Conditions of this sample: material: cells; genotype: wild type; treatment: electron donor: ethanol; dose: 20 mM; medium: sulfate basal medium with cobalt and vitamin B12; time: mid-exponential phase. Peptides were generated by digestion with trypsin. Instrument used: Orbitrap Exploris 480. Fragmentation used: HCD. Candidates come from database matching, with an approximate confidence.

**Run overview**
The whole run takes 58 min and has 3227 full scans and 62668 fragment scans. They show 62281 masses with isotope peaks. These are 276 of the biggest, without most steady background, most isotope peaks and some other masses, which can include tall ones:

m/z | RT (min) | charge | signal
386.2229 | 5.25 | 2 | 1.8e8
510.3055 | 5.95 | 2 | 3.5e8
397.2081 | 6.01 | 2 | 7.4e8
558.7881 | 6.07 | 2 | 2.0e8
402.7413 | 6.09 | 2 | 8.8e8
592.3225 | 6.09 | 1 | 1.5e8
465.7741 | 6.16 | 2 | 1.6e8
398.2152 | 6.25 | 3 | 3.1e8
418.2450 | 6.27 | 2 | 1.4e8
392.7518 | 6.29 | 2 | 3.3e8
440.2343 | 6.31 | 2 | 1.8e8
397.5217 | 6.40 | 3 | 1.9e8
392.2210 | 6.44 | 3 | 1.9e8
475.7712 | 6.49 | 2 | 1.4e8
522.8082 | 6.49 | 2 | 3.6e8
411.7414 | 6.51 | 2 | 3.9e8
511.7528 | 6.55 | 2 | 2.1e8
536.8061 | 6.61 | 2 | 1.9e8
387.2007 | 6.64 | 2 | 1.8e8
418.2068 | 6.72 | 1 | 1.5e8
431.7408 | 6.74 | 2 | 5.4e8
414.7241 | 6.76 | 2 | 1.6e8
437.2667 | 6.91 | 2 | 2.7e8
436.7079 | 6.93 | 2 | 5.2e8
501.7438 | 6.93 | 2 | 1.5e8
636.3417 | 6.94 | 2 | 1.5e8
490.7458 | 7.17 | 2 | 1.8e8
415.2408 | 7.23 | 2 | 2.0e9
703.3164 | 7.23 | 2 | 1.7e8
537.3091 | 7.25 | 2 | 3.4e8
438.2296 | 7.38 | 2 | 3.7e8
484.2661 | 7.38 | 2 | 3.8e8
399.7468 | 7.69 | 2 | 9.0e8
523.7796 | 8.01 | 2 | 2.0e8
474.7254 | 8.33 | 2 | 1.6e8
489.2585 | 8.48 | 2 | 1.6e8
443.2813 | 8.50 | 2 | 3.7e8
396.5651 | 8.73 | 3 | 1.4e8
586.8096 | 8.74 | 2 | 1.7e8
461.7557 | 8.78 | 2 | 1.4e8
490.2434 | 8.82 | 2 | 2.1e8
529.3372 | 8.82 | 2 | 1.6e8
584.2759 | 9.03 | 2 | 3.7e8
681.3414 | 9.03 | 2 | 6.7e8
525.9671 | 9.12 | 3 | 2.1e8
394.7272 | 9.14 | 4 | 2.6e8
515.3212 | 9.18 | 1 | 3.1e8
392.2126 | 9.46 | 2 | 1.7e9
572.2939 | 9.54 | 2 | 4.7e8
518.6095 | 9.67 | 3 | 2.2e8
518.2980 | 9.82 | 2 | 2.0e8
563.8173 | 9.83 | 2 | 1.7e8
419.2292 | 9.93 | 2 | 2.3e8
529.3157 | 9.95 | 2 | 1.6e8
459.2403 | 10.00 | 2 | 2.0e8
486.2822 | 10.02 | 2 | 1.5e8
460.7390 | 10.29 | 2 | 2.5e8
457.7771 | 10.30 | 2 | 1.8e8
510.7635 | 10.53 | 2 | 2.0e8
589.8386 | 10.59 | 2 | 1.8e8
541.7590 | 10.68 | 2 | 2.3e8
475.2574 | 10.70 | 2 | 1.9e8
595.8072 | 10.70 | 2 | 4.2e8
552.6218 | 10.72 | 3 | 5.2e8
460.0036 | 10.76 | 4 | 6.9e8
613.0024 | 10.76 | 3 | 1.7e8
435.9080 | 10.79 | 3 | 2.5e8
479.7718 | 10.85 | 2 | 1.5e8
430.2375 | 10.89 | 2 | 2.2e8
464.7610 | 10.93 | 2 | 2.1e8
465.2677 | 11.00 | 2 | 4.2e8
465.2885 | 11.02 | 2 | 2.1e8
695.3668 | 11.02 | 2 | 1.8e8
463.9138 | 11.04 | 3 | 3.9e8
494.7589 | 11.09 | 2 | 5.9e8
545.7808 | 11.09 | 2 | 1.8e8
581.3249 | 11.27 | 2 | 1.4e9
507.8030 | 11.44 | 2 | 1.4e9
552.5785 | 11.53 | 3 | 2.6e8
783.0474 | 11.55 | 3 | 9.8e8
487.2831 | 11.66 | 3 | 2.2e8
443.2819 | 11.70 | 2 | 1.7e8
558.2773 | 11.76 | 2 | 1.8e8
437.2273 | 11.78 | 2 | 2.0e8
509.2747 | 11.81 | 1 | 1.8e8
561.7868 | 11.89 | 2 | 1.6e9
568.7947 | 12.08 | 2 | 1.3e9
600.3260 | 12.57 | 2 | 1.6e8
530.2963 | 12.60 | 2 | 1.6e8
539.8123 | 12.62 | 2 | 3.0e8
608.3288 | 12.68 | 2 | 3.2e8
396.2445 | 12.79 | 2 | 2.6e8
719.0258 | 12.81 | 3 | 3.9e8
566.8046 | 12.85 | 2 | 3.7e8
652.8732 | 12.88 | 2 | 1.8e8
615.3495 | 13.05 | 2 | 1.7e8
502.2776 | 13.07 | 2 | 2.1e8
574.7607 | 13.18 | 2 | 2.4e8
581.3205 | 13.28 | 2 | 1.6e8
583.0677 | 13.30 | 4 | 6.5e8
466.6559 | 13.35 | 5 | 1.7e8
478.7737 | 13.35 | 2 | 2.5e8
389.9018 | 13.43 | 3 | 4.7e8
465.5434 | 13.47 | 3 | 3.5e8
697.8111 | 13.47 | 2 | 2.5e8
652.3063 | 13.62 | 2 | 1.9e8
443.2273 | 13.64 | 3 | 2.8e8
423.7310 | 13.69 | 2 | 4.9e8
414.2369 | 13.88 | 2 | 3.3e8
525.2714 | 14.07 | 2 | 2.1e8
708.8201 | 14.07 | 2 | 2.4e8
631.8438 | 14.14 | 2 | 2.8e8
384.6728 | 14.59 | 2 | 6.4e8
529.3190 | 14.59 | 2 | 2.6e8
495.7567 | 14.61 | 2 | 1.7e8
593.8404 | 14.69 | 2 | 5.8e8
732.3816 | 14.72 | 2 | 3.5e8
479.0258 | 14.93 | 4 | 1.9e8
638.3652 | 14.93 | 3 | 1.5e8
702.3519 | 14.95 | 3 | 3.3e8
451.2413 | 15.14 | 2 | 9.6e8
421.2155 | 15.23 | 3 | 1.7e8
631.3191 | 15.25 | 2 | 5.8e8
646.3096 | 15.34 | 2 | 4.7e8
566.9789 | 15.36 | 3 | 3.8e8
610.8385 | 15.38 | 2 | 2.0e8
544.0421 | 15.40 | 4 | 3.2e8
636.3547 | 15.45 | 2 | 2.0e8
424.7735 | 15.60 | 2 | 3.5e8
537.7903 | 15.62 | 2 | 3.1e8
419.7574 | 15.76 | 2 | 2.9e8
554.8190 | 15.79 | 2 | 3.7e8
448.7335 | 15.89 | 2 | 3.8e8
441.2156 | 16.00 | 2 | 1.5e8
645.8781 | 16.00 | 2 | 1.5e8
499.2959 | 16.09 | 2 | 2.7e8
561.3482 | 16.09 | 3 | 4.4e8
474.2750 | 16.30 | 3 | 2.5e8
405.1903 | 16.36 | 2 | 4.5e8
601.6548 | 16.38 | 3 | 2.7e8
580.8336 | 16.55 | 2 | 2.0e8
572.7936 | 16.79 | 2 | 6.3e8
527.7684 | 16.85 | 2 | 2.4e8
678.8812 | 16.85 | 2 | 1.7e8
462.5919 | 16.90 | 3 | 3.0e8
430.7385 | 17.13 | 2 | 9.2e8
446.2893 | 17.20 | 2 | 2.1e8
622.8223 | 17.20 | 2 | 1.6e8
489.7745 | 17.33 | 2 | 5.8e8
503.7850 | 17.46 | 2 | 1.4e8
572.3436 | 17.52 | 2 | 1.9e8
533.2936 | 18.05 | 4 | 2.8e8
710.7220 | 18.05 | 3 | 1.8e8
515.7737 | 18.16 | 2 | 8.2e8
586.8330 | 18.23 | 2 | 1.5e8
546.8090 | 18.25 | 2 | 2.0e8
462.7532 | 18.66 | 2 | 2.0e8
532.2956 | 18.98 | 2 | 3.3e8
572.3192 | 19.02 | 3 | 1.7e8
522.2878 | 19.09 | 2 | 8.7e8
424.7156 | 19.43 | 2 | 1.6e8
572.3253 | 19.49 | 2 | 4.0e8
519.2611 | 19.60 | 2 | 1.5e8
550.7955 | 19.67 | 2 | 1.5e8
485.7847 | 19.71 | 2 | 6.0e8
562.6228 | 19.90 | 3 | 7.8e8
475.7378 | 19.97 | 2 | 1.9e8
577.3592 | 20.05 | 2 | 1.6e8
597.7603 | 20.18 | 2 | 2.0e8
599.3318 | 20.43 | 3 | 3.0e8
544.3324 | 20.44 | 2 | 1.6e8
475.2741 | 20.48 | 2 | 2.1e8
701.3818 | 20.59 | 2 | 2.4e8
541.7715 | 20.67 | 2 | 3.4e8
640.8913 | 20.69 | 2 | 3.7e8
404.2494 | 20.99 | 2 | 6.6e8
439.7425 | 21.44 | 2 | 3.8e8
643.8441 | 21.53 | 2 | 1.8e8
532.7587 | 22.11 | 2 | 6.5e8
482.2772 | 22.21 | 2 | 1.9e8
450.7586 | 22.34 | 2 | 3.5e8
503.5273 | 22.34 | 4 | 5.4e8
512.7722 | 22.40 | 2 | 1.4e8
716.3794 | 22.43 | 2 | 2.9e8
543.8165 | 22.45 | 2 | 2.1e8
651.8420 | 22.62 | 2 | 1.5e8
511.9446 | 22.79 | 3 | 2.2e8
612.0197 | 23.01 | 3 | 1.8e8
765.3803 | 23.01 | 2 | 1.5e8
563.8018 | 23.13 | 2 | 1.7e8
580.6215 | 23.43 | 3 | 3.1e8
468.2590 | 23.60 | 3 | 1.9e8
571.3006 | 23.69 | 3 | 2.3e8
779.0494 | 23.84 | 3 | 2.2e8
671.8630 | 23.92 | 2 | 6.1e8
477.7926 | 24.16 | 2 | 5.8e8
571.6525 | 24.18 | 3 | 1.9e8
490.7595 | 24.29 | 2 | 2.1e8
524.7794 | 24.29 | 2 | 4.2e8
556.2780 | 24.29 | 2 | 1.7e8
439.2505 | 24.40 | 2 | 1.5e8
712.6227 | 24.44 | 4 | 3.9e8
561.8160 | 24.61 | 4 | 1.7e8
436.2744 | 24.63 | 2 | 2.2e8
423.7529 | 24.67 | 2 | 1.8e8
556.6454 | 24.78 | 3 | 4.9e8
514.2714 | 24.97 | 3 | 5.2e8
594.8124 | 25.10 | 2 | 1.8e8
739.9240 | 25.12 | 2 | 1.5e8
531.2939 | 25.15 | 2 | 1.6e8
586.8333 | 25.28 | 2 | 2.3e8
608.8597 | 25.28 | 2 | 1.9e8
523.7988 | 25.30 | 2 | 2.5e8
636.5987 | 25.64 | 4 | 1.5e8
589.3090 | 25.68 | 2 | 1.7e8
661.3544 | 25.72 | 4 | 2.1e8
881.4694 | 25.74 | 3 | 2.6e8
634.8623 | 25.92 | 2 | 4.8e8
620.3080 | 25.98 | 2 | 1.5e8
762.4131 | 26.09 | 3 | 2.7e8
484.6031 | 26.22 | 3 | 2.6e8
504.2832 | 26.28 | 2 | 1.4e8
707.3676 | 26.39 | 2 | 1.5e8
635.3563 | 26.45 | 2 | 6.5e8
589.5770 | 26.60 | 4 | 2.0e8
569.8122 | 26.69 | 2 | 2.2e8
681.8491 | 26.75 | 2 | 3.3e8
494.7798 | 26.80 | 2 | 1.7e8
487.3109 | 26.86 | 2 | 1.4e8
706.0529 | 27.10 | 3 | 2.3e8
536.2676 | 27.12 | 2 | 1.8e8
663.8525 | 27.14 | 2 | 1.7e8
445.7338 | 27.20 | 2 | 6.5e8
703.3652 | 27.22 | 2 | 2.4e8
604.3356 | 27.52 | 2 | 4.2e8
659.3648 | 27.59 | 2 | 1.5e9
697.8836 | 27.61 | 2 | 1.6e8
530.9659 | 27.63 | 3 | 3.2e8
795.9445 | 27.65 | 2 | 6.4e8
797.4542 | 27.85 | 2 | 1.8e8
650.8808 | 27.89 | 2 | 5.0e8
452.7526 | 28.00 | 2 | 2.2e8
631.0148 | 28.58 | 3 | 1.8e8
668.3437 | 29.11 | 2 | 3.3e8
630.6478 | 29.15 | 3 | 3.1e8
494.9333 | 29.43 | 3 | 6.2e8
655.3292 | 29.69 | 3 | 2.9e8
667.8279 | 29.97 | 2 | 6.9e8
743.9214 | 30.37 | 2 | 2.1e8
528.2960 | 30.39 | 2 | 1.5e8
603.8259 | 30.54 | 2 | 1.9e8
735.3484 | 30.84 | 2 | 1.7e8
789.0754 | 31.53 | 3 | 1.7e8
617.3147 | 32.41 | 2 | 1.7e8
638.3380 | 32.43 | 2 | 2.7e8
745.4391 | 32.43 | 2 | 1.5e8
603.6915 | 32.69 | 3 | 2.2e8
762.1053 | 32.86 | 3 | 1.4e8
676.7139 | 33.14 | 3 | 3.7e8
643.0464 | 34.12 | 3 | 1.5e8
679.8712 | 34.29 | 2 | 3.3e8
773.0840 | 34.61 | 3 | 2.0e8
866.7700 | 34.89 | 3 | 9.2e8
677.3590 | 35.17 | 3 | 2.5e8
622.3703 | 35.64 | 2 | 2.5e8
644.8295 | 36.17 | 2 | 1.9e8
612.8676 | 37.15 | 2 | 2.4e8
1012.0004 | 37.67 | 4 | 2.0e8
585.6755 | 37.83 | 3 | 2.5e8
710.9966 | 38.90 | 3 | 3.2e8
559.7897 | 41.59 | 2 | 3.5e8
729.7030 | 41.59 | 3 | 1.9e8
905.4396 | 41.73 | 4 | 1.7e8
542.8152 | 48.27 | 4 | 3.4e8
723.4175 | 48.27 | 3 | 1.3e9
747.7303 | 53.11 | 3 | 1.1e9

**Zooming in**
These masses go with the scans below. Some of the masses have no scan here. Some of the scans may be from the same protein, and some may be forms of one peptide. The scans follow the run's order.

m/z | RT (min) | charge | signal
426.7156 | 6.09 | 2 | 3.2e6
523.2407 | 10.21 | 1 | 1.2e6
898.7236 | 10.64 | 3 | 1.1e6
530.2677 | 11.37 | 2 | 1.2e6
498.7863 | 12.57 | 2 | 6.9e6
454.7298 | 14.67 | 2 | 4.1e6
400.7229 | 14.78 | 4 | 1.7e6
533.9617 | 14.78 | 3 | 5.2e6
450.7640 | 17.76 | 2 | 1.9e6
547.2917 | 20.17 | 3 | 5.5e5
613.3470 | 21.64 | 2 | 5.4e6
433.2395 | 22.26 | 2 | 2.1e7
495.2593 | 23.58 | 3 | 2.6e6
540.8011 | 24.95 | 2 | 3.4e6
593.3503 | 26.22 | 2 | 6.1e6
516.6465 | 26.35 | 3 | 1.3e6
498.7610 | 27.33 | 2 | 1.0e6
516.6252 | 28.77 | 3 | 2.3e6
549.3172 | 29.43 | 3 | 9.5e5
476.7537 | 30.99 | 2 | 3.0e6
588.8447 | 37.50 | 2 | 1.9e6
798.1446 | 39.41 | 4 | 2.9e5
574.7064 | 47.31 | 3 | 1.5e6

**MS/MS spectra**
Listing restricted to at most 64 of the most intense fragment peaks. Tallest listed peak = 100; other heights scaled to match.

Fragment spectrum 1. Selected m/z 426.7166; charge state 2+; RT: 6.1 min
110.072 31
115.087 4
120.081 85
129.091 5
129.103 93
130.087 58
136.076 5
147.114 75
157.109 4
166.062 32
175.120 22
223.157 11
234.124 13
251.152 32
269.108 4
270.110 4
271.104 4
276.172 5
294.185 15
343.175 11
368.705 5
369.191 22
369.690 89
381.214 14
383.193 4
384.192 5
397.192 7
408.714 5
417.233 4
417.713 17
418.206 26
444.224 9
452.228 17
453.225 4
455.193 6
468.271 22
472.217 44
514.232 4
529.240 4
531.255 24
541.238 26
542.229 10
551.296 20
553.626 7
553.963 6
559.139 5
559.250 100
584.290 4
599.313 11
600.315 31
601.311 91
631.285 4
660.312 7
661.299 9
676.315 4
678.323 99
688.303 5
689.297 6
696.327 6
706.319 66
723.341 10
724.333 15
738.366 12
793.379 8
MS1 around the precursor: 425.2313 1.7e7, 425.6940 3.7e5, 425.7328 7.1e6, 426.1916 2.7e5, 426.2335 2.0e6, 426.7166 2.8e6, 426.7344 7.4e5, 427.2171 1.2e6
Assignments: 120.08 = imm(F); 129.10 = y1-H2O+; 130.09 = y1-NH3+; 147.11 = y1+; 276.17 = y2-H2O+; 294.19 = y2+; 343.18 = b3+; 381.21 = y3+; 417.71 = prec-H2O++; 418.21 = prec-NH3++; 444.22 = a4+; 455.19 = b4-NH3+; 472.22 = b4+; 531.26 = a5+; 541.24 = b5-H2O+; 542.23 = b5-NH3+; 559.25 = b5+; 678.32 = a6+; 688.30 = b6-H2O+; 689.30 = b6-NH3+; 696.33 = y6+; 706.32 = b6+
Interpretation: RGEESFK, 0.95
From: 1-deoxy-D-xylulose-5-phosphate synthase (dxs, A0A4V0YQT4, Solidesulfovibrio carbinolicus)

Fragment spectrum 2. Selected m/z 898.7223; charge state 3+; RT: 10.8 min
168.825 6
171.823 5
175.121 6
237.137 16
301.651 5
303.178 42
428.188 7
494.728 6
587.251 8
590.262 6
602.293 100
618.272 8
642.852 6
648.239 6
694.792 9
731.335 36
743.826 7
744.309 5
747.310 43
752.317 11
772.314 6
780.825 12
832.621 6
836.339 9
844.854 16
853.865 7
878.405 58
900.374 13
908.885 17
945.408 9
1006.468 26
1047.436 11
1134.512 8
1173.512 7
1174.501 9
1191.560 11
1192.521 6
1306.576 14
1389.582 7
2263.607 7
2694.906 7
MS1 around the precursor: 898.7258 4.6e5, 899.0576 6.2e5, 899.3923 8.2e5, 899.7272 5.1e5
Assignments: nothing assigned
Interpretation: not identified

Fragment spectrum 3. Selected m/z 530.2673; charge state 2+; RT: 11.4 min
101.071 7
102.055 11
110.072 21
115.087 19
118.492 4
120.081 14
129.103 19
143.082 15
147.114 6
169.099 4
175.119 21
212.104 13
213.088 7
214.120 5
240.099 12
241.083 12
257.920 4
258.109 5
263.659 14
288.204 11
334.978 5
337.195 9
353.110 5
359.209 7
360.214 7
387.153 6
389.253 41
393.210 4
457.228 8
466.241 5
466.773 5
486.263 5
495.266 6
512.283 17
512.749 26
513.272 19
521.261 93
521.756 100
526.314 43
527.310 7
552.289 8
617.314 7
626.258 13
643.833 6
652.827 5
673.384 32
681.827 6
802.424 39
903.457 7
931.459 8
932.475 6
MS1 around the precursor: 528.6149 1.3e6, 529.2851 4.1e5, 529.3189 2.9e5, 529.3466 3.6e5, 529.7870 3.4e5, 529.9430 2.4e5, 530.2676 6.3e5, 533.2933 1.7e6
Assignments: 101.07 = a1+; 102.06 = imm(E); 110.07 = imm(H); 120.08 = imm(F); 175.12 = y1+; 240.10 = b2-H2O+; 241.08 = b2-NH3+; 258.11 = b2+; 263.66 = y4++; 288.20 = y2+; 337.20 = y5++; 387.15 = b3+; 389.25 = y3+; 457.23 = y7-H2O++; 466.24 = y7++; 521.26 = prec-H2O++; 521.76 = prec-NH3++; 526.31 = y4+; 673.38 = y5+; 802.42 = y6+; 931.46 = y7+
Interpretation: QEEFHTLR, 0.99
From: 1-deoxy-D-xylulose-5-phosphate synthase (dxs, A0A4V0YQT4, Solidesulfovibrio carbinolicus)

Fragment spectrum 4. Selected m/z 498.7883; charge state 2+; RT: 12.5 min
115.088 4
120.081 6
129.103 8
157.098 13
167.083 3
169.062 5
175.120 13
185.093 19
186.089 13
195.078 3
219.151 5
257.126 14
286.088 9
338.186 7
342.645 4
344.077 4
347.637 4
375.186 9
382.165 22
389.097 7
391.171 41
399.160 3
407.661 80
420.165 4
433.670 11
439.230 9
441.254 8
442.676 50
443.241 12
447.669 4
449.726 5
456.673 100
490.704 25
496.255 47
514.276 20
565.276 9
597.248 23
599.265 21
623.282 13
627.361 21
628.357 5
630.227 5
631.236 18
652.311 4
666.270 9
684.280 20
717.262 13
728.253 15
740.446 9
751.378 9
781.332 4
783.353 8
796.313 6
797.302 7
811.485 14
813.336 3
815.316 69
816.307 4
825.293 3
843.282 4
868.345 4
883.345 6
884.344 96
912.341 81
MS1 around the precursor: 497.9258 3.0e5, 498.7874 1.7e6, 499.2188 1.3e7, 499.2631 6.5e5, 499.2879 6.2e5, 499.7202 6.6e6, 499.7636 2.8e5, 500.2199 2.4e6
Assignments: 169.06 = b2-NH3+; 175.12 = y1+; 186.09 = b2+; 257.13 = b3+; 443.24 = y4+; 514.28 = y5+; 627.36 = y6+; 740.45 = y7+; 811.49 = y8+
Interpretation: GQALIAPGNR, 0.90
From: Protein-glutamate methylesterase/protein-glutamine glutaminase (cheB, A0A4P6I1W9, Solidesulfovibrio carbinolicus)

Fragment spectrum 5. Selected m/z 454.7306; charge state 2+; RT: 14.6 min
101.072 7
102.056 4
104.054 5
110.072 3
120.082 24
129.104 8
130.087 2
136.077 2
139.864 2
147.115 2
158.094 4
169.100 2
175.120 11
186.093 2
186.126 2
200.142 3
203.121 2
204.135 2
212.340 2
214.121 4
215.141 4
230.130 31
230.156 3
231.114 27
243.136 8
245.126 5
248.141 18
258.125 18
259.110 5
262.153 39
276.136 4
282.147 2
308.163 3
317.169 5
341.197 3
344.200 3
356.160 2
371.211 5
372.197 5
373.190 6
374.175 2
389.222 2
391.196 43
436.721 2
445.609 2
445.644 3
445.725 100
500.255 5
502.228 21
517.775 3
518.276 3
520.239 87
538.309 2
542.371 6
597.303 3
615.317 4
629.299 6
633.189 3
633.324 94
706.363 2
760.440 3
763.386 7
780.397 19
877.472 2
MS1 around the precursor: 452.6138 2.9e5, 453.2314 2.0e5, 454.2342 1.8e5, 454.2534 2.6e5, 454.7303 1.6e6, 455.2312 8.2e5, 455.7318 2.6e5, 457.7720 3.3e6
Assignments: 101.07 = a1+; 102.06 = imm(E); 120.08 = imm(F); 158.09 = y1-NH3+; 175.12 = y1+; 215.14 = internal-LE-CO; 243.14 = internal-LE; 245.13 = y2-NH3+; 248.14 = a2+; 258.13 = b2-H2O+; 259.11 = b2-NH3+; 262.15 = y2+; 276.14 = b2+; 308.16 = y5-H2O++; 317.17 = y5++; 371.21 = b3-H2O+; 372.20 = b3-NH3+; 389.22 = b3+; 391.20 = y3+; 445.73 = prec-H2O++; 500.26 = b4-H2O+; 502.23 = y4-H2O+; 520.24 = y4+; 615.32 = y5-H2O+; 629.30 = b5-H2O+; 633.32 = y5+; 780.40 = y6+
Interpretation: QFLEESR, 0.99
From: Protein-glutamate methylesterase/protein-glutamine glutaminase (cheB, A0A4P6I1W9, Solidesulfovibrio carbinolicus)

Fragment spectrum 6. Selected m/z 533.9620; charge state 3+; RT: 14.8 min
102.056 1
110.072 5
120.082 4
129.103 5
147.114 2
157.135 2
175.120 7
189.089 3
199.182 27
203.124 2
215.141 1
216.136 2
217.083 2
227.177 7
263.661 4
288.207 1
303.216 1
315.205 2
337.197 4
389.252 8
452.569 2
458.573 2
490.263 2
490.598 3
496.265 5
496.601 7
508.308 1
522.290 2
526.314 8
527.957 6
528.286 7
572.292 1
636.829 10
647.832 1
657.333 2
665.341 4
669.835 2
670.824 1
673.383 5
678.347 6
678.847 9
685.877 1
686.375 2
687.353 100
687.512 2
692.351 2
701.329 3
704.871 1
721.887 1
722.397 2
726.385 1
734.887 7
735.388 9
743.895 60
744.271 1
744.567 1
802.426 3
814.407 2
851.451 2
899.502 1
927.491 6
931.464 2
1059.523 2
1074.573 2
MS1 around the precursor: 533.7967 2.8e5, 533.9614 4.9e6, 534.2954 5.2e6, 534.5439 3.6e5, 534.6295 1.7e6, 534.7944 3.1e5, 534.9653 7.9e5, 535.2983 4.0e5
Relative to scan 3, the neutral mass is about 540.34 Da heavier. Recurring here: that scan's y2+, y3+, y4+, y4++, y5+, y5++, y6+ and y7+. Shifted by that mass: scan 3's b3+ to 927.49 (b8+ here).
Assignments: 102.06 = imm(E); 110.07 = imm(H); 120.08 = imm(F); 175.12 = y1+; 199.18 = a2+; 215.14 = internal-LT; 227.18 = b2+; 263.66 = y4++; 288.21 = y2+; 337.20 = y5++; 389.25 = y3+; 458.57 = y11+++; 496.27 = y12+++; 496.60 = y12+++ M+1; 508.31 = y4-H2O+; 526.31 = y4+; 527.96 = prec-H2O+++; 528.29 = prec-NH3+++; 636.83 = y10++; 647.83 = b11-H2O++; 673.38 = y5+; 678.35 = y11-H2O++; 678.85 = y11-NH3++; 687.35 = y11++; 704.87 = b12-NH3++; 734.89 = y12-H2O++; 735.39 = y12-NH3++; 743.90 = y12++; 802.43 = y6+; 899.50 = a8+; 927.49 = b8+; 931.46 = y7+; 1059.52 = y8+; 1074.57 = b9+
Interpretation: ILTGRQEEFHTLR, 0.99
From: 1-deoxy-D-xylulose-5-phosphate synthase (dxs, A0A4V0YQT4, Solidesulfovibrio carbinolicus)

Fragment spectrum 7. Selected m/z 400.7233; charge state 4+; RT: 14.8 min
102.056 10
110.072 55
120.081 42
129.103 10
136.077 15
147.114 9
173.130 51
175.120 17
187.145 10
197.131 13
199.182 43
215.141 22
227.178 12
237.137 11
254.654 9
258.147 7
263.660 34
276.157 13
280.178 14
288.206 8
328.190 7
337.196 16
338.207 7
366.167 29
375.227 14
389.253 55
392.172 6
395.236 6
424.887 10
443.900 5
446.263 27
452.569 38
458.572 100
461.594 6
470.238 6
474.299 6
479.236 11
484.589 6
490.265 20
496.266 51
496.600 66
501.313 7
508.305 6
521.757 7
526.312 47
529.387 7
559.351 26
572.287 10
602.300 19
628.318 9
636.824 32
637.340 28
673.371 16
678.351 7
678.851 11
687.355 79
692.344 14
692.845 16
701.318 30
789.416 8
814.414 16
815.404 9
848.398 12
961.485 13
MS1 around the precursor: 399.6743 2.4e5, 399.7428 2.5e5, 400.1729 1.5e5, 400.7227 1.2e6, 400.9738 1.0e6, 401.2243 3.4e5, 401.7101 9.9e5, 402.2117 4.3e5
Same neutral mass as scan 6, at another charge and at about the same time. Shared peaks include that scan's y4+, y4++, y5+, y5++, y10++, y11++, y11+++ and y12+++.
Assignments: 102.06 = imm(E); 110.07 = imm(H); 120.08 = imm(F); 175.12 = y1+; 187.15 = internal-LT-CO; 197.13 = internal-LT-H2O; 199.18 = a2+; 215.14 = internal-LT; 227.18 = b2+; 254.65 = y4-H2O++; 263.66 = y4++; 288.21 = y2+; 328.19 = y5-H2O++; 337.20 = y5++; 389.25 = y3+; 424.89 = y10+++; 458.57 = y11+++; 496.27 = y12+++; 496.60 = y12+++ M+1; 508.31 = y4-H2O+; 521.76 = y8-NH3++; 526.31 = y4+; 628.32 = y10-NH3++; 636.82 = y10++; 673.37 = y5+; 678.35 = y11-H2O++; 678.85 = y11-NH3++; 687.36 = y11++
Interpretation: ILTGRQEEFHTLR, 0.99
From: 1-deoxy-D-xylulose-5-phosphate synthase (dxs, A0A4V0YQT4, Solidesulfovibrio carbinolicus)

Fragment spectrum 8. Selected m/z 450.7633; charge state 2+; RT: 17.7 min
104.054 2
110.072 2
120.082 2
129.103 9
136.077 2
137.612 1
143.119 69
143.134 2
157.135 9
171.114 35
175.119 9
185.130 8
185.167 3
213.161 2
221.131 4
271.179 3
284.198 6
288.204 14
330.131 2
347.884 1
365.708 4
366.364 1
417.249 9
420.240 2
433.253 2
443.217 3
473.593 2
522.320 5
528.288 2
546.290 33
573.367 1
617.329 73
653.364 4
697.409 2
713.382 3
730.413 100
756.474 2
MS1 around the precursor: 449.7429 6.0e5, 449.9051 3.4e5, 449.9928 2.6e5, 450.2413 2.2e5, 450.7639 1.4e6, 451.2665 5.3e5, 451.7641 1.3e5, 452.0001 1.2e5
Assignments: 143.12 = a2+; 157.14 = internal-LA-CO; 171.11 = b2+; 175.12 = y1+; 185.13 = internal-LA; 185.17 = internal-VL-CO; 213.16 = internal-VL; 271.18 = y2-NH3+; 284.20 = b3+; 288.20 = y2+; 330.13 = internal-AEE; 365.71 = y6++; 417.25 = y3+; 443.22 = internal-LAEE; 546.29 = y4+; 617.33 = y5+; 713.38 = y6-NH3+; 730.41 = y6+
Interpretation: AVLAEEIR, 0.99
From: 1-deoxy-D-xylulose-5-phosphate synthase (dxs, A0A4V0YQT4, Solidesulfovibrio carbinolicus)

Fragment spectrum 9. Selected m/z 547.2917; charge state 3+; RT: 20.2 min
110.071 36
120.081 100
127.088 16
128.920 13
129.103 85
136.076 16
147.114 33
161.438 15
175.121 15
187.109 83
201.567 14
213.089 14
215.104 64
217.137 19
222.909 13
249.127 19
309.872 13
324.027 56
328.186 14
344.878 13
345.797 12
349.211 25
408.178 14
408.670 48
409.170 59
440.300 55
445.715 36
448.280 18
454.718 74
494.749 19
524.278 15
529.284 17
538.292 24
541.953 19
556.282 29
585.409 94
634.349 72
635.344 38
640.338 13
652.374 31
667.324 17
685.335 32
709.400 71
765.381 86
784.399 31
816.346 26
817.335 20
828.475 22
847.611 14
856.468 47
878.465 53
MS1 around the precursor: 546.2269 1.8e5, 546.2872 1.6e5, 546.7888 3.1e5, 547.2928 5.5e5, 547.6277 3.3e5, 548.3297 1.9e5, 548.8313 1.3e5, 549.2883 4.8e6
Assignments: 110.07 = imm(H); 120.08 = imm(F); 127.09 = b2-NH3++; 129.10 = y1-H2O+; 147.11 = y1+; 440.30 = b4+; 494.75 = y9++; 556.28 = y5+; 635.34 = b6-NH3+; 652.37 = b6+; 667.32 = y6-H2O+; 685.34 = y6+; 709.40 = b7+; 784.40 = y7+; 828.48 = a8+; 856.47 = b8+
Interpretation: RLGLPDGFVEHGSQK, 0.99
From: 1-deoxy-D-xylulose-5-phosphate synthase (dxs, A0A4V0YQT4, Solidesulfovibrio carbinolicus)

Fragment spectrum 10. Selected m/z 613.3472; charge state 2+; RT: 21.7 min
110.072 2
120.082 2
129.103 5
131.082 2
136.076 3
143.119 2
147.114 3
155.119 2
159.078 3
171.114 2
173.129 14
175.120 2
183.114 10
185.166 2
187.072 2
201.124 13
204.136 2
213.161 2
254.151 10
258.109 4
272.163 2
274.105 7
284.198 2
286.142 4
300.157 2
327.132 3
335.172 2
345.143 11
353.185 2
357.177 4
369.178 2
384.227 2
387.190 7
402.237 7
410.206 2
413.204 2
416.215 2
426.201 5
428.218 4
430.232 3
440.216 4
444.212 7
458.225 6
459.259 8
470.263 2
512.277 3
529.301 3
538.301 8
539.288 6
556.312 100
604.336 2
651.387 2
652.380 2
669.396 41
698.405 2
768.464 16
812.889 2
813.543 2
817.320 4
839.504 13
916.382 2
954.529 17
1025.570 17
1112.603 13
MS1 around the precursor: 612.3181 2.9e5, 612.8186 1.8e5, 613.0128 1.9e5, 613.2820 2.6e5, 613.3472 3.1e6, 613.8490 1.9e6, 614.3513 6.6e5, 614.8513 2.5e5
Assignments: 129.10 = y1-H2O+; 131.08 = internal-SA-CO; 143.12 = internal-AV-CO; 147.11 = y1+; 159.08 = internal-SA; 171.11 = internal-AV; 173.13 = a2+; 183.11 = b2-H2O+; 185.17 = internal-VL-CO; 187.07 = internal-AD; 201.12 = b2+; 204.14 = y2+; 213.16 = internal-VL; 254.15 = b3-H2O+; 258.11 = internal-ADA; 272.16 = b3+; 274.11 = internal-SAD; 284.20 = internal-AVL; 286.14 = internal-DAV; 345.14 = internal-SADA; 353.19 = internal-PGPT; 357.18 = internal-ADAV; 369.18 = b4-H2O+; 384.23 = y4-H2O+; 387.19 = b4+; 402.24 = y4+; 410.21 = internal-PGPTG; 430.23 = a5+; 440.22 = b5-H2O+; 458.23 = b5+; 459.26 = y5+; 538.30 = y6-H2O+; 539.29 = b6-H2O+; 556.31 = y6+; 604.34 = prec-H2O++; 651.39 = y7-H2O+; 669.40 = y7+; 768.46 = y8+; 839.50 = y9+; 954.53 = y10+; 1025.57 = y11+; 1112.60 = y12+
Interpretation: LSADAVLPGPTGK, 0.99
From: Protein-glutamate methylesterase/protein-glutamine glutaminase (cheB, A0A4P6I1W9, Solidesulfovibrio carbinolicus)

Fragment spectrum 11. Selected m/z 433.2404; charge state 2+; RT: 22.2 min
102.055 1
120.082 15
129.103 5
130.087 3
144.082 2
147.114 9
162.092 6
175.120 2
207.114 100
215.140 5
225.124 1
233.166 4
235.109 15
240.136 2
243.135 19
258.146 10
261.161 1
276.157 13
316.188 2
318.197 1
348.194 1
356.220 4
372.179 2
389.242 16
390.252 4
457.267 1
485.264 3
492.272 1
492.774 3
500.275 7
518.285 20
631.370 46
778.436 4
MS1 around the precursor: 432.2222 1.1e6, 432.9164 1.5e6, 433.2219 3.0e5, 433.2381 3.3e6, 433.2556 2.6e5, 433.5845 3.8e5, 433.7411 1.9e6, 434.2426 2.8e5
Assignments: 102.06 = imm(E); 120.08 = imm(F); 129.10 = y1-H2O+; 130.09 = y1-NH3+; 147.11 = y1+; 207.11 = a2+; 215.14 = internal-IE-CO; 225.12 = internal-IE-H2O; 233.17 = internal-FI-CO; 235.11 = b2+; 243.14 = internal-IE; 258.15 = y2-H2O+; 261.16 = internal-FI; 276.16 = y2+; 316.19 = y5++; 348.19 = b3+; 356.22 = internal-IEI; 372.18 = internal-EIE; 389.24 = y3+; 485.26 = internal-IEIE; 500.28 = y4-H2O+; 518.29 = y4+; 631.37 = y5+; 778.44 = y6+
Interpretation: SFIEIEK, 0.99
From: Molybdopterin oxidoreductase (C3Y92_08235, A0A4P6I0H8, Solidesulfovibrio carbinolicus)

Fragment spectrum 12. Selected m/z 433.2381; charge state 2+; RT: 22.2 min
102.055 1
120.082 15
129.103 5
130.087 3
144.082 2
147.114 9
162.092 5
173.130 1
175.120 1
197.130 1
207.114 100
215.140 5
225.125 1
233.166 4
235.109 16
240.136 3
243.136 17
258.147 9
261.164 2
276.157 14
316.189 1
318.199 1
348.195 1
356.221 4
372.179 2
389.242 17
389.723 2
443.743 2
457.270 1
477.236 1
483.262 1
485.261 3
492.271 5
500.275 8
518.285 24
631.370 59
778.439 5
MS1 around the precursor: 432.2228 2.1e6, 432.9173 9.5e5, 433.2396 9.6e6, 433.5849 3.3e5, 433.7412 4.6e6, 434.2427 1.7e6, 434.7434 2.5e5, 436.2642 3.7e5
Same precursor as scan 11 and at about the same time. Recurring here: that scan's b3+, y1+, y2+, y3+, y4+, y5+, y5++ and y6+.
Assignments: 102.06 = imm(E); 120.08 = imm(F); 129.10 = y1-H2O+; 130.09 = y1-NH3+; 147.11 = y1+; 207.11 = a2+; 215.14 = internal-IE-CO; 225.13 = internal-IE-H2O; 233.17 = internal-FI-CO; 235.11 = b2+; 243.14 = internal-IE; 258.15 = y2-H2O+; 261.16 = internal-FI; 276.16 = y2+; 316.19 = y5++; 348.20 = b3+; 356.22 = internal-IEI; 372.18 = internal-EIE; 389.24 = y3+; 389.72 = y6++; 477.24 = b4+; 485.26 = internal-IEIE; 500.28 = y4-H2O+; 518.29 = y4+; 631.37 = y5+; 778.44 = y6+
Interpretation: SFIEIEK, 0.99
From: Molybdopterin oxidoreductase (C3Y92_08235, A0A4P6I0H8, Solidesulfovibrio carbinolicus)

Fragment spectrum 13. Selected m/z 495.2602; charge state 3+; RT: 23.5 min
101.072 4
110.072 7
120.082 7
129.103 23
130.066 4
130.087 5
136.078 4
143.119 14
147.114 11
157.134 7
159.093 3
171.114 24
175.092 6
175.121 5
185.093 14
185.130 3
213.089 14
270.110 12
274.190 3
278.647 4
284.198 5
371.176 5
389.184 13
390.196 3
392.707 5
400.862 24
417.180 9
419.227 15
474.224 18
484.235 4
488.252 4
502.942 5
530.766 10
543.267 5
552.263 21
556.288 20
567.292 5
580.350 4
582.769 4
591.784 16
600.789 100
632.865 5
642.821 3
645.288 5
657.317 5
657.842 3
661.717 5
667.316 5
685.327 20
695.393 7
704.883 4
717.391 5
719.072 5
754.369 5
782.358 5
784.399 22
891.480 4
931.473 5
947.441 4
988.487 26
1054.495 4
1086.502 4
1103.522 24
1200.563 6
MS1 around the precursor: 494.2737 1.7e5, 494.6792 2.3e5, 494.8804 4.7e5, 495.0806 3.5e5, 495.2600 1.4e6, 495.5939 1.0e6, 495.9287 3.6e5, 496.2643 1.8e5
Relative to scan 9, the neutral mass is about 156.09 Da lighter. Recurring here: that scan's y1+, y5+, y6+ and y7+. Shifted by that mass: that scan's b4+ to 284.20 (b3+ here).
Assignments: 101.07 = imm(Q); 110.07 = imm(H); 120.08 = imm(F); 129.10 = y1-H2O+; 130.09 = y1-NH3+; 143.12 = a2+; 147.11 = y1+; 171.11 = b2+; 185.09 = internal-PD-CO; 213.09 = internal-PD; 270.11 = internal-PDG; 278.65 = y5++; 284.20 = b3+; 392.71 = y7++; 400.86 = y11+++; 417.18 = internal-PDGF; 419.23 = y4+; 543.27 = y10-H2O++; 552.26 = y10++; 556.29 = y5+; 591.78 = y11-H2O++; 600.79 = y11++; 645.29 = internal-PDGFVE; 667.32 = y6-H2O+; 685.33 = y6+; 784.40 = y7+; 931.47 = y8+; 988.49 = y9+; 1086.50 = y10-NH3+; 1103.52 = y10+; 1200.56 = y11+
Interpretation: LGLPDGFVEHGSQK, 0.99
From: 1-deoxy-D-xylulose-5-phosphate synthase (dxs, A0A4V0YQT4, Solidesulfovibrio carbinolicus)

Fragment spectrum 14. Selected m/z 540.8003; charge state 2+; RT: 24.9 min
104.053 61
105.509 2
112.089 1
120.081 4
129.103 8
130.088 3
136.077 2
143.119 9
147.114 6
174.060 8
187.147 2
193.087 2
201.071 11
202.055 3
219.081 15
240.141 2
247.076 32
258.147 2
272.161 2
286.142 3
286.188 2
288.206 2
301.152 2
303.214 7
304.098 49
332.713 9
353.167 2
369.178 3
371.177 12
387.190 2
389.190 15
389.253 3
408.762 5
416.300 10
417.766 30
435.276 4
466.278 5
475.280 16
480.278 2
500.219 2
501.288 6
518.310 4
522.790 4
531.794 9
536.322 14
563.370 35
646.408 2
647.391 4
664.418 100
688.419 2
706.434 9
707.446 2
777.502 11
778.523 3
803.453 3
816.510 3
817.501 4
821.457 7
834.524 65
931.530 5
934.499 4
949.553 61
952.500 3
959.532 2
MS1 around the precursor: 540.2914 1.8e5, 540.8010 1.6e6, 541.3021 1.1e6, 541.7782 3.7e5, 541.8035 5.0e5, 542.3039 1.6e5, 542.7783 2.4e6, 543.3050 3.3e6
Assignments: 104.05 = imm(M); 112.09 = imm(R-NH3); 120.08 = imm(F); 129.10 = y1-H2O+; 130.09 = y1-NH3+; 147.11 = y1+; 219.08 = a2+; 247.08 = b2+; 272.16 = internal-GLT; 286.14 = internal-DGL; 286.19 = y2-NH3+; 303.21 = y2+; 304.10 = b3+; 332.71 = y5++; 387.19 = internal-DGLT; 389.25 = y6++; 408.76 = y7-H2O++; 416.30 = y3+; 417.77 = y7++; 466.28 = y8-H2O++; 475.28 = y8++; 500.22 = b5-H2O+; 518.31 = internal-TFLR; 531.79 = prec-H2O++; 563.37 = y4+; 646.41 = y5-H2O+; 647.39 = y5-NH3+; 664.42 = y5+; 777.50 = y6+; 816.51 = y7-H2O+; 817.50 = y7-NH3+; 834.52 = y7+; 949.55 = y8+
Interpretation: MDGLTFLRK, 0.99
From: Protein-glutamate methylesterase/protein-glutamine glutaminase (cheB, A0A4P6I1W9, Solidesulfovibrio carbinolicus)

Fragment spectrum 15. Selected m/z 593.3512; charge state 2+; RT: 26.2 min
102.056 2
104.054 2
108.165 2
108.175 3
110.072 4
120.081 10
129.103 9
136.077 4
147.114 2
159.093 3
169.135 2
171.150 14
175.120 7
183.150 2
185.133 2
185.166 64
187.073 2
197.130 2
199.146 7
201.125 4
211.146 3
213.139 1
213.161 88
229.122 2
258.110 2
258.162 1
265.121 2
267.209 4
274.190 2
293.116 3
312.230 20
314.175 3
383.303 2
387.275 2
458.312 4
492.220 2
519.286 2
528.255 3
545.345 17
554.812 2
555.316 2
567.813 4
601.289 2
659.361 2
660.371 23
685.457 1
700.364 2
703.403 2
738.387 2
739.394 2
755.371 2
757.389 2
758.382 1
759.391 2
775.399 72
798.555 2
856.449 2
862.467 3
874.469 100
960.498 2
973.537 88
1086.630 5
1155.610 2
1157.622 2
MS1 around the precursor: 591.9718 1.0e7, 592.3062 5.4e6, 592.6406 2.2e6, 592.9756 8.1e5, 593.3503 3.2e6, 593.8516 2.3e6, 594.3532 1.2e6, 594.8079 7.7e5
Assignments: 171.15 = internal-VV-CO; 175.12 = y1+; 185.17 = a2+; 199.15 = internal-VV; 213.16 = b2+; 274.19 = y2+; 312.23 = b3+; 314.18 = internal-VVD; 387.28 = y3+; 458.31 = y4+; 545.35 = y5+; 660.37 = y6+; 757.39 = y7-H2O+; 775.40 = y7+; 856.45 = y8-H2O+; 874.47 = y8+; 973.54 = y9+; 1086.63 = y10+
Interpretation: VLVVDDSALVR, 0.99
From: Protein-glutamate methylesterase/protein-glutamine glutaminase (cheB, A0A4P6I1W9, Solidesulfovibrio carbinolicus)

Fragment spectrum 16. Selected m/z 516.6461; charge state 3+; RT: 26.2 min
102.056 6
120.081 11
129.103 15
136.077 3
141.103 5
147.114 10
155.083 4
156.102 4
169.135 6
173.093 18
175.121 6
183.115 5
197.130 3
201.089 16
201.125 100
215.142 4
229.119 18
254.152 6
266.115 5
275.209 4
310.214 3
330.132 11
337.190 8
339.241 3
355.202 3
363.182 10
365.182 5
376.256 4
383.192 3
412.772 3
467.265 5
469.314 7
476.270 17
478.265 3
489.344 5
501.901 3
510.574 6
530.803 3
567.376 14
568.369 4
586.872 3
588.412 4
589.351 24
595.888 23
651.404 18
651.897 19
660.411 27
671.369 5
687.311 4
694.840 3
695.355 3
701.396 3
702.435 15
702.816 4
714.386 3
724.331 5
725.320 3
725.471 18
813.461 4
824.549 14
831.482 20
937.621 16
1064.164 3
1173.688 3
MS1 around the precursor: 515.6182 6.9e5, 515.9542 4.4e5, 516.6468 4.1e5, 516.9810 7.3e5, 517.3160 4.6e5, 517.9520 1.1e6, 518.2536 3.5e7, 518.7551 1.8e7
Assignments: 102.06 = imm(E); 129.10 = y1-H2O+; 147.11 = y1+; 155.08 = internal-GP; 169.14 = internal-PV-CO; 197.13 = internal-PV; 201.13 = a2+; 215.14 = internal-LT; 229.12 = b2+; 254.15 = internal-GPV; 275.21 = y2+; 310.21 = internal-PVL; 376.26 = y3+; 383.19 = internal-EGPV; 412.77 = y7++; 469.31 = y8++; 489.34 = y4+; 567.38 = y10++; 586.87 = y11-H2O++; 588.41 = y5+; 595.89 = y11++; 651.40 = y12-H2O++; 651.90 = y12-NH3++; 660.41 = y12++; 725.47 = y6+; 824.55 = y7+; 937.62 = y8+
Interpretation: DIEGPVLVHVLTKK, 0.99
From: 1-deoxy-D-xylulose-5-phosphate synthase (dxs, A0A4V0YQT4, Solidesulfovibrio carbinolicus)
Apparently also in the isolation window: AEEIILGMR, charge 2, m/z 516.29; its peaks: 175.12 = y1+; 201.09 = b2+; 330.13 = b3+; 363.18 = y3+; 476.27 = y4+; 589.35 = y5+; 702.44 = y6+; 831.48 = y7+

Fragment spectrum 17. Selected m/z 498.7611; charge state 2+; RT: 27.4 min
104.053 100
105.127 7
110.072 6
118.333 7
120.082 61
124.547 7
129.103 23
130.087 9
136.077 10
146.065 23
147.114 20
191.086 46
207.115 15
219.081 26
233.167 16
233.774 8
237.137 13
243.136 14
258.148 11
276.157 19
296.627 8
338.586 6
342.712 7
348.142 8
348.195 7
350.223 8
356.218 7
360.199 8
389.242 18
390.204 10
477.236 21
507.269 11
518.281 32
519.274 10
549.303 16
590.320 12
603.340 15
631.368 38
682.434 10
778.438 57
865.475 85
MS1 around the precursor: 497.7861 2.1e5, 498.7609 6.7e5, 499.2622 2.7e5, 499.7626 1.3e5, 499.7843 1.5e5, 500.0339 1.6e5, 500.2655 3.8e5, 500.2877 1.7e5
Compared with scan 11, this peptide measures about 131.04 Da heavier. Shared peaks include that scan's y1+, y2+, y3+, y4+, y5+ and y6+.
Assignments: 104.05 = imm(M); 120.08 = imm(F); 129.10 = y1-H2O+; 130.09 = y1-NH3+; 147.11 = y1+; 191.09 = a2+; 219.08 = b2+; 243.14 = internal-IE; 258.15 = y2-H2O+; 276.16 = y2+; 348.14 = b3-H2O+; 348.20 = internal-SFI; 356.22 = internal-IEI; 389.24 = y3+; 390.20 = internal-FIE; 477.24 = internal-SFIE; 518.28 = y4+; 631.37 = y5+; 778.44 = y6+; 865.48 = y7+
Interpretation: MSFIEIEK, 0.99
From: Molybdopterin oxidoreductase (C3Y92_08235, A0A4P6I0H8, Solidesulfovibrio carbinolicus)

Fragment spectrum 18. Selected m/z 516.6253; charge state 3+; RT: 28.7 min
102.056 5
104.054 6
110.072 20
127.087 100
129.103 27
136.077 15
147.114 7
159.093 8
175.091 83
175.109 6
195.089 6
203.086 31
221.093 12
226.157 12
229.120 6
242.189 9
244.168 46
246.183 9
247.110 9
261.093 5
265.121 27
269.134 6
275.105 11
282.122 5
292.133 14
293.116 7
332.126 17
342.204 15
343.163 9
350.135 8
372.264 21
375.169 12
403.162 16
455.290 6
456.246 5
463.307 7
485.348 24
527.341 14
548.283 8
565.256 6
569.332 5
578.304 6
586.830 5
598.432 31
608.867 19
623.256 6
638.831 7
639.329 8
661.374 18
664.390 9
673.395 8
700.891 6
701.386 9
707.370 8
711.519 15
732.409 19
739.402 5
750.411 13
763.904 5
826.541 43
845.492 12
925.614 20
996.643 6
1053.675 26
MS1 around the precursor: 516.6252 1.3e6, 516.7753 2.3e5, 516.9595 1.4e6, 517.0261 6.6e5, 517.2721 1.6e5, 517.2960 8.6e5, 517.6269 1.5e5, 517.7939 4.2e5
Assignments: 102.06 = imm(E); 104.05 = imm(M); 129.10 = y1-H2O+; 136.08 = imm(Y); 147.11 = y1+; 175.09 = a2+; 203.09 = b2+; 221.09 = internal-YG; 226.16 = y2-H2O+; 229.12 = internal-DI; 242.19 = internal-LK; 244.17 = y2+; 261.09 = internal-ME; 265.12 = internal-EY-CO; 275.11 = internal-EY-H2O; 292.13 = internal-YGA; 293.12 = internal-EY; 332.13 = b3+; 342.20 = internal-DII; 343.16 = internal-GAVD; 350.14 = internal-EYG; 372.26 = y3+; 455.29 = internal-DIIL; 463.31 = y8++; 485.35 = y4+; 527.34 = y10++; 598.43 = y5+; 608.87 = y11++; 623.26 = b6+; 664.39 = y12-H2O++; 673.40 = y12++; 701.39 = b13++; 711.52 = y6+; 826.54 = y7+; 925.61 = y8+; 996.64 = y9+; 1053.68 = y10+
Interpretation: AMEYGAVDIILKPK, 0.99
From: Protein-glutamate methylesterase/protein-glutamine glutaminase (cheB, A0A4P6I1W9, Solidesulfovibrio carbinolicus)

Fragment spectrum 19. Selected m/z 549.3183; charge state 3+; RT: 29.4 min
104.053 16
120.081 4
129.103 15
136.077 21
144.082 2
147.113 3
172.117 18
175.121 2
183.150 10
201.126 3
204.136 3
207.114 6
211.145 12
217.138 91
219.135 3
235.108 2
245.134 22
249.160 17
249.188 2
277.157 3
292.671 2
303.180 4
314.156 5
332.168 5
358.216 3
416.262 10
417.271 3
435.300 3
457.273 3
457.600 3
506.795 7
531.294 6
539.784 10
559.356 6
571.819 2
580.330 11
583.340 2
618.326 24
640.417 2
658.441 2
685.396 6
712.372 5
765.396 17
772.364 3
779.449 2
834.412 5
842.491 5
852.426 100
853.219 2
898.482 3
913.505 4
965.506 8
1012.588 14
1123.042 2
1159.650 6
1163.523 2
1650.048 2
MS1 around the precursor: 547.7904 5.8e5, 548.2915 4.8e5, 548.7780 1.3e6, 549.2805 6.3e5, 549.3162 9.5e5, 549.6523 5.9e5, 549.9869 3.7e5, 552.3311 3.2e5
Assignments: 120.08 = imm(F); 129.10 = y1-H2O+; 136.08 = imm(Y); 147.11 = y1+; 249.16 = a2+; 277.16 = b2+; 506.80 = y9++; 559.36 = y5+; 571.82 = y10-NH3++; 580.33 = y10++; 685.40 = y12++; 1012.59 = y9+; 1159.65 = y10+
Interpretation: YLPIFPQEVGLNKK, 0.90
From: Molybdopterin oxidoreductase (C3Y92_08235, A0A4P6I0H8, Solidesulfovibrio carbinolicus)
Apparently also in the isolation window: MISFSDIAGR, charge 2, m/z 548.78; its peaks: 175.12 = y1+; 245.13 = b2+; 303.18 = y3+; 416.26 = y4+; 531.29 = y5+; 618.33 = y6+; 765.40 = y7+; 852.43 = y8+; 965.51 = y9+

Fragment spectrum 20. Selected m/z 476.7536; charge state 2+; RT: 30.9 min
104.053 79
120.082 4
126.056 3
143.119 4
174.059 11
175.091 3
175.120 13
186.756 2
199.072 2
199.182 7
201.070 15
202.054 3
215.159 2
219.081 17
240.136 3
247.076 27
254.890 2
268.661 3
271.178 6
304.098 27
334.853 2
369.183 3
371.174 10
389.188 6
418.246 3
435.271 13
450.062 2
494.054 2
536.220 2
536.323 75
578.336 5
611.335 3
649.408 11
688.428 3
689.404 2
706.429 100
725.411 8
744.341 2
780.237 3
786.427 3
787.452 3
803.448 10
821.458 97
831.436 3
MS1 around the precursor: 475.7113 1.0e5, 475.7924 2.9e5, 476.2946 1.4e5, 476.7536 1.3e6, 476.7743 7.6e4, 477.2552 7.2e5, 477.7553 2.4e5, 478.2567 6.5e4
Compared with scan 14, the neutral mass is about 128.09 Da lighter. Recurring here: that scan's b2+ and b3+. Shifted by that mass, divided by the ion's charge: scan 14's y2+ to 175.12 (y1+ here), y4+ to 435.27 (y3+ here), y5+ to 536.32 (y4+ here), y5++ to 268.66 (y4++ here), y6+ to 649.41 (y5+ here).
Assignments: 104.05 = imm(M); 120.08 = imm(F); 175.12 = y1+; 219.08 = a2+; 247.08 = b2+; 268.66 = y4++; 271.18 = y2-NH3+; 304.10 = b3+; 418.25 = y3-NH3+; 435.27 = y3+; 536.32 = y4+; 649.41 = y5+; 689.40 = y6-NH3+; 706.43 = y6+; 803.45 = y7-H2O+; 821.46 = y7+
Interpretation: MDGLTFLR, 0.99
From: Protein-glutamate methylesterase/protein-glutamine glutaminase (cheB, A0A4P6I1W9, Solidesulfovibrio carbinolicus)

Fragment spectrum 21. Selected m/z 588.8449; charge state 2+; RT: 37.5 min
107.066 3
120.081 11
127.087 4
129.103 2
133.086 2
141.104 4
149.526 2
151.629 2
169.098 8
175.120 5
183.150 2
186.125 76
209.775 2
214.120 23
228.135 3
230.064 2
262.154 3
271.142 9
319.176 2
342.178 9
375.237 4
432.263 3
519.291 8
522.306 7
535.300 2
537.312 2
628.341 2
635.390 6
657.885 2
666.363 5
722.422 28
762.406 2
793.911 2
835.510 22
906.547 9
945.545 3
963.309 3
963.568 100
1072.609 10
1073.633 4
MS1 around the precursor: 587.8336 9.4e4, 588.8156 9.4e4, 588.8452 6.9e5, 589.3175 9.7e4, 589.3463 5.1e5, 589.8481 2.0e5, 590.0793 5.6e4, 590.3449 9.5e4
Assignments: 120.08 = imm(F); 175.12 = y1+; 186.13 = a2+; 214.12 = b2+; 228.14 = internal-VGA; 262.15 = y2+; 271.14 = b3+; 342.18 = b4+; 375.24 = y3+; 522.31 = y4+; 635.39 = y5+; 722.42 = y6+; 835.51 = y7+; 906.55 = y8+; 963.57 = y9+
Interpretation: NVGALSLFLSR, 0.99
From: 1-deoxy-D-xylulose-5-phosphate synthase (dxs, A0A4V0YQT4, Solidesulfovibrio carbinolicus)

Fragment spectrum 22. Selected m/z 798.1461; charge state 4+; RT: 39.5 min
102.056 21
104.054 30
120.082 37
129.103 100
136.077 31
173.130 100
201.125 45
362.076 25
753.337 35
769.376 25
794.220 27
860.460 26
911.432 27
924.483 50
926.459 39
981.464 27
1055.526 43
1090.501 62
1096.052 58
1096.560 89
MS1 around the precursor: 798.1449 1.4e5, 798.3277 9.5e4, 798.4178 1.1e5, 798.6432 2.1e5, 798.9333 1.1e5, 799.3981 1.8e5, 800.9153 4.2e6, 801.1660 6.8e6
Assignments: nothing assigned
Interpretation: no reliable match

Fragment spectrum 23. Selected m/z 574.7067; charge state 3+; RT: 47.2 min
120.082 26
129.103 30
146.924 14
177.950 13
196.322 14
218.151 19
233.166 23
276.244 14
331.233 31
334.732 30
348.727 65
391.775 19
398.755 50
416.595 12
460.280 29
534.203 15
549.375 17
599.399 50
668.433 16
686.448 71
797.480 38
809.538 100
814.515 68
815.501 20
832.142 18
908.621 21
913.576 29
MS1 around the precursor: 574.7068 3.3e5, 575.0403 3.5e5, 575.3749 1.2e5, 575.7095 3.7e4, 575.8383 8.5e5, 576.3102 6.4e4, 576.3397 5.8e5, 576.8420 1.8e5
Assignments: 120.08 = imm(F); 129.10 = y1-H2O+; 218.15 = y2+; 233.17 = a2+; 331.23 = y3+; 348.73 = b6++; 398.76 = y7-H2O++; 460.28 = y4+; 599.40 = b5+; 668.43 = y6-H2O+; 686.45 = y6+; 797.48 = y7-NH3+; 809.54 = b7+; 814.52 = y7+; 913.58 = y8+
Interpretation: FIKPLPLVQLLELAK, 0.99
From: 1-deoxy-D-xylulose-5-phosphate synthase (dxs, A0A4V0YQT4, Solidesulfovibrio carbinolicus)

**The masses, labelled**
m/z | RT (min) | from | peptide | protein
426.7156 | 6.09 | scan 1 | RGEESFK | dxs
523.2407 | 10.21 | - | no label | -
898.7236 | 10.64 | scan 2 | no label | -
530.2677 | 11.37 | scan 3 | QEEFHTLR | dxs
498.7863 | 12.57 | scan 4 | GQALIAPGNR | cheB
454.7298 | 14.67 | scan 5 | QFLEESR | cheB
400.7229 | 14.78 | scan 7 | ILTGRQEEFHTLR | dxs
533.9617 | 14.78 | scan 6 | ILTGRQEEFHTLR | dxs
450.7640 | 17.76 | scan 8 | AVLAEEIR | dxs
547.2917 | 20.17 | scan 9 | RLGLPDGFVEHGSQK | dxs
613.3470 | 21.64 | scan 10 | LSADAVLPGPTGK | cheB
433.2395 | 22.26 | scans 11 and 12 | SFIEIEK | Molybdopterin oxidoreductase (A0A4P6I0H8)
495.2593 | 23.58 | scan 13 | LGLPDGFVEHGSQK | dxs
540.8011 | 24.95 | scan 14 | MDGLTFLRK | cheB
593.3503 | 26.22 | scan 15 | VLVVDDSALVR | cheB
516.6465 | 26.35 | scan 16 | DIEGPVLVHVLTKK | dxs
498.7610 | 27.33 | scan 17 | MSFIEIEK | Molybdopterin oxidoreductase (A0A4P6I0H8)
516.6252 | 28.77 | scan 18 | AMEYGAVDIILKPK | cheB
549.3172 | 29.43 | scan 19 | YLPIFPQEVGLNKK | Molybdopterin oxidoreductase (A0A4P6I0H8)
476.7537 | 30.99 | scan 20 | MDGLTFLR | cheB
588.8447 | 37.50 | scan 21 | NVGALSLFLSR | dxs
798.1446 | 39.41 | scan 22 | no label | -
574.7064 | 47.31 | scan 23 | FIKPLPLVQLLELAK | dxs

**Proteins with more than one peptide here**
- Scans 1, 3, 6, 7, 8, 9, 13, 16, 21 and 23: 9 peptides of 1-deoxy-D-xylulose-5-phosphate synthase (dxs, A0A4V0YQT4, Solidesulfovibrio carbinolicus). These scans cover residues 30-37, 88-100, 189-199, 232-238, 275-288, 544-558 and 596-610 of its 633 residues.
- Scans 4, 5, 10, 14, 15, 18 and 20: 7 peptides of Protein-glutamate methylesterase/protein-glutamine glutaminase (cheB, A0A4P6I1W9, Solidesulfovibrio carbinolicus). These scans cover residues 7-17, 63-71, 97-110, 115-121, 151-163 and 237-246 of its 357 residues.
- Scans 11, 12, 17 and 19: 3 peptides of Molybdopterin oxidoreductase (C3Y92_08235, A0A4P6I0H8, Solidesulfovibrio carbinolicus). These scans cover residues 1-8 and 401-414 of its 414 residues.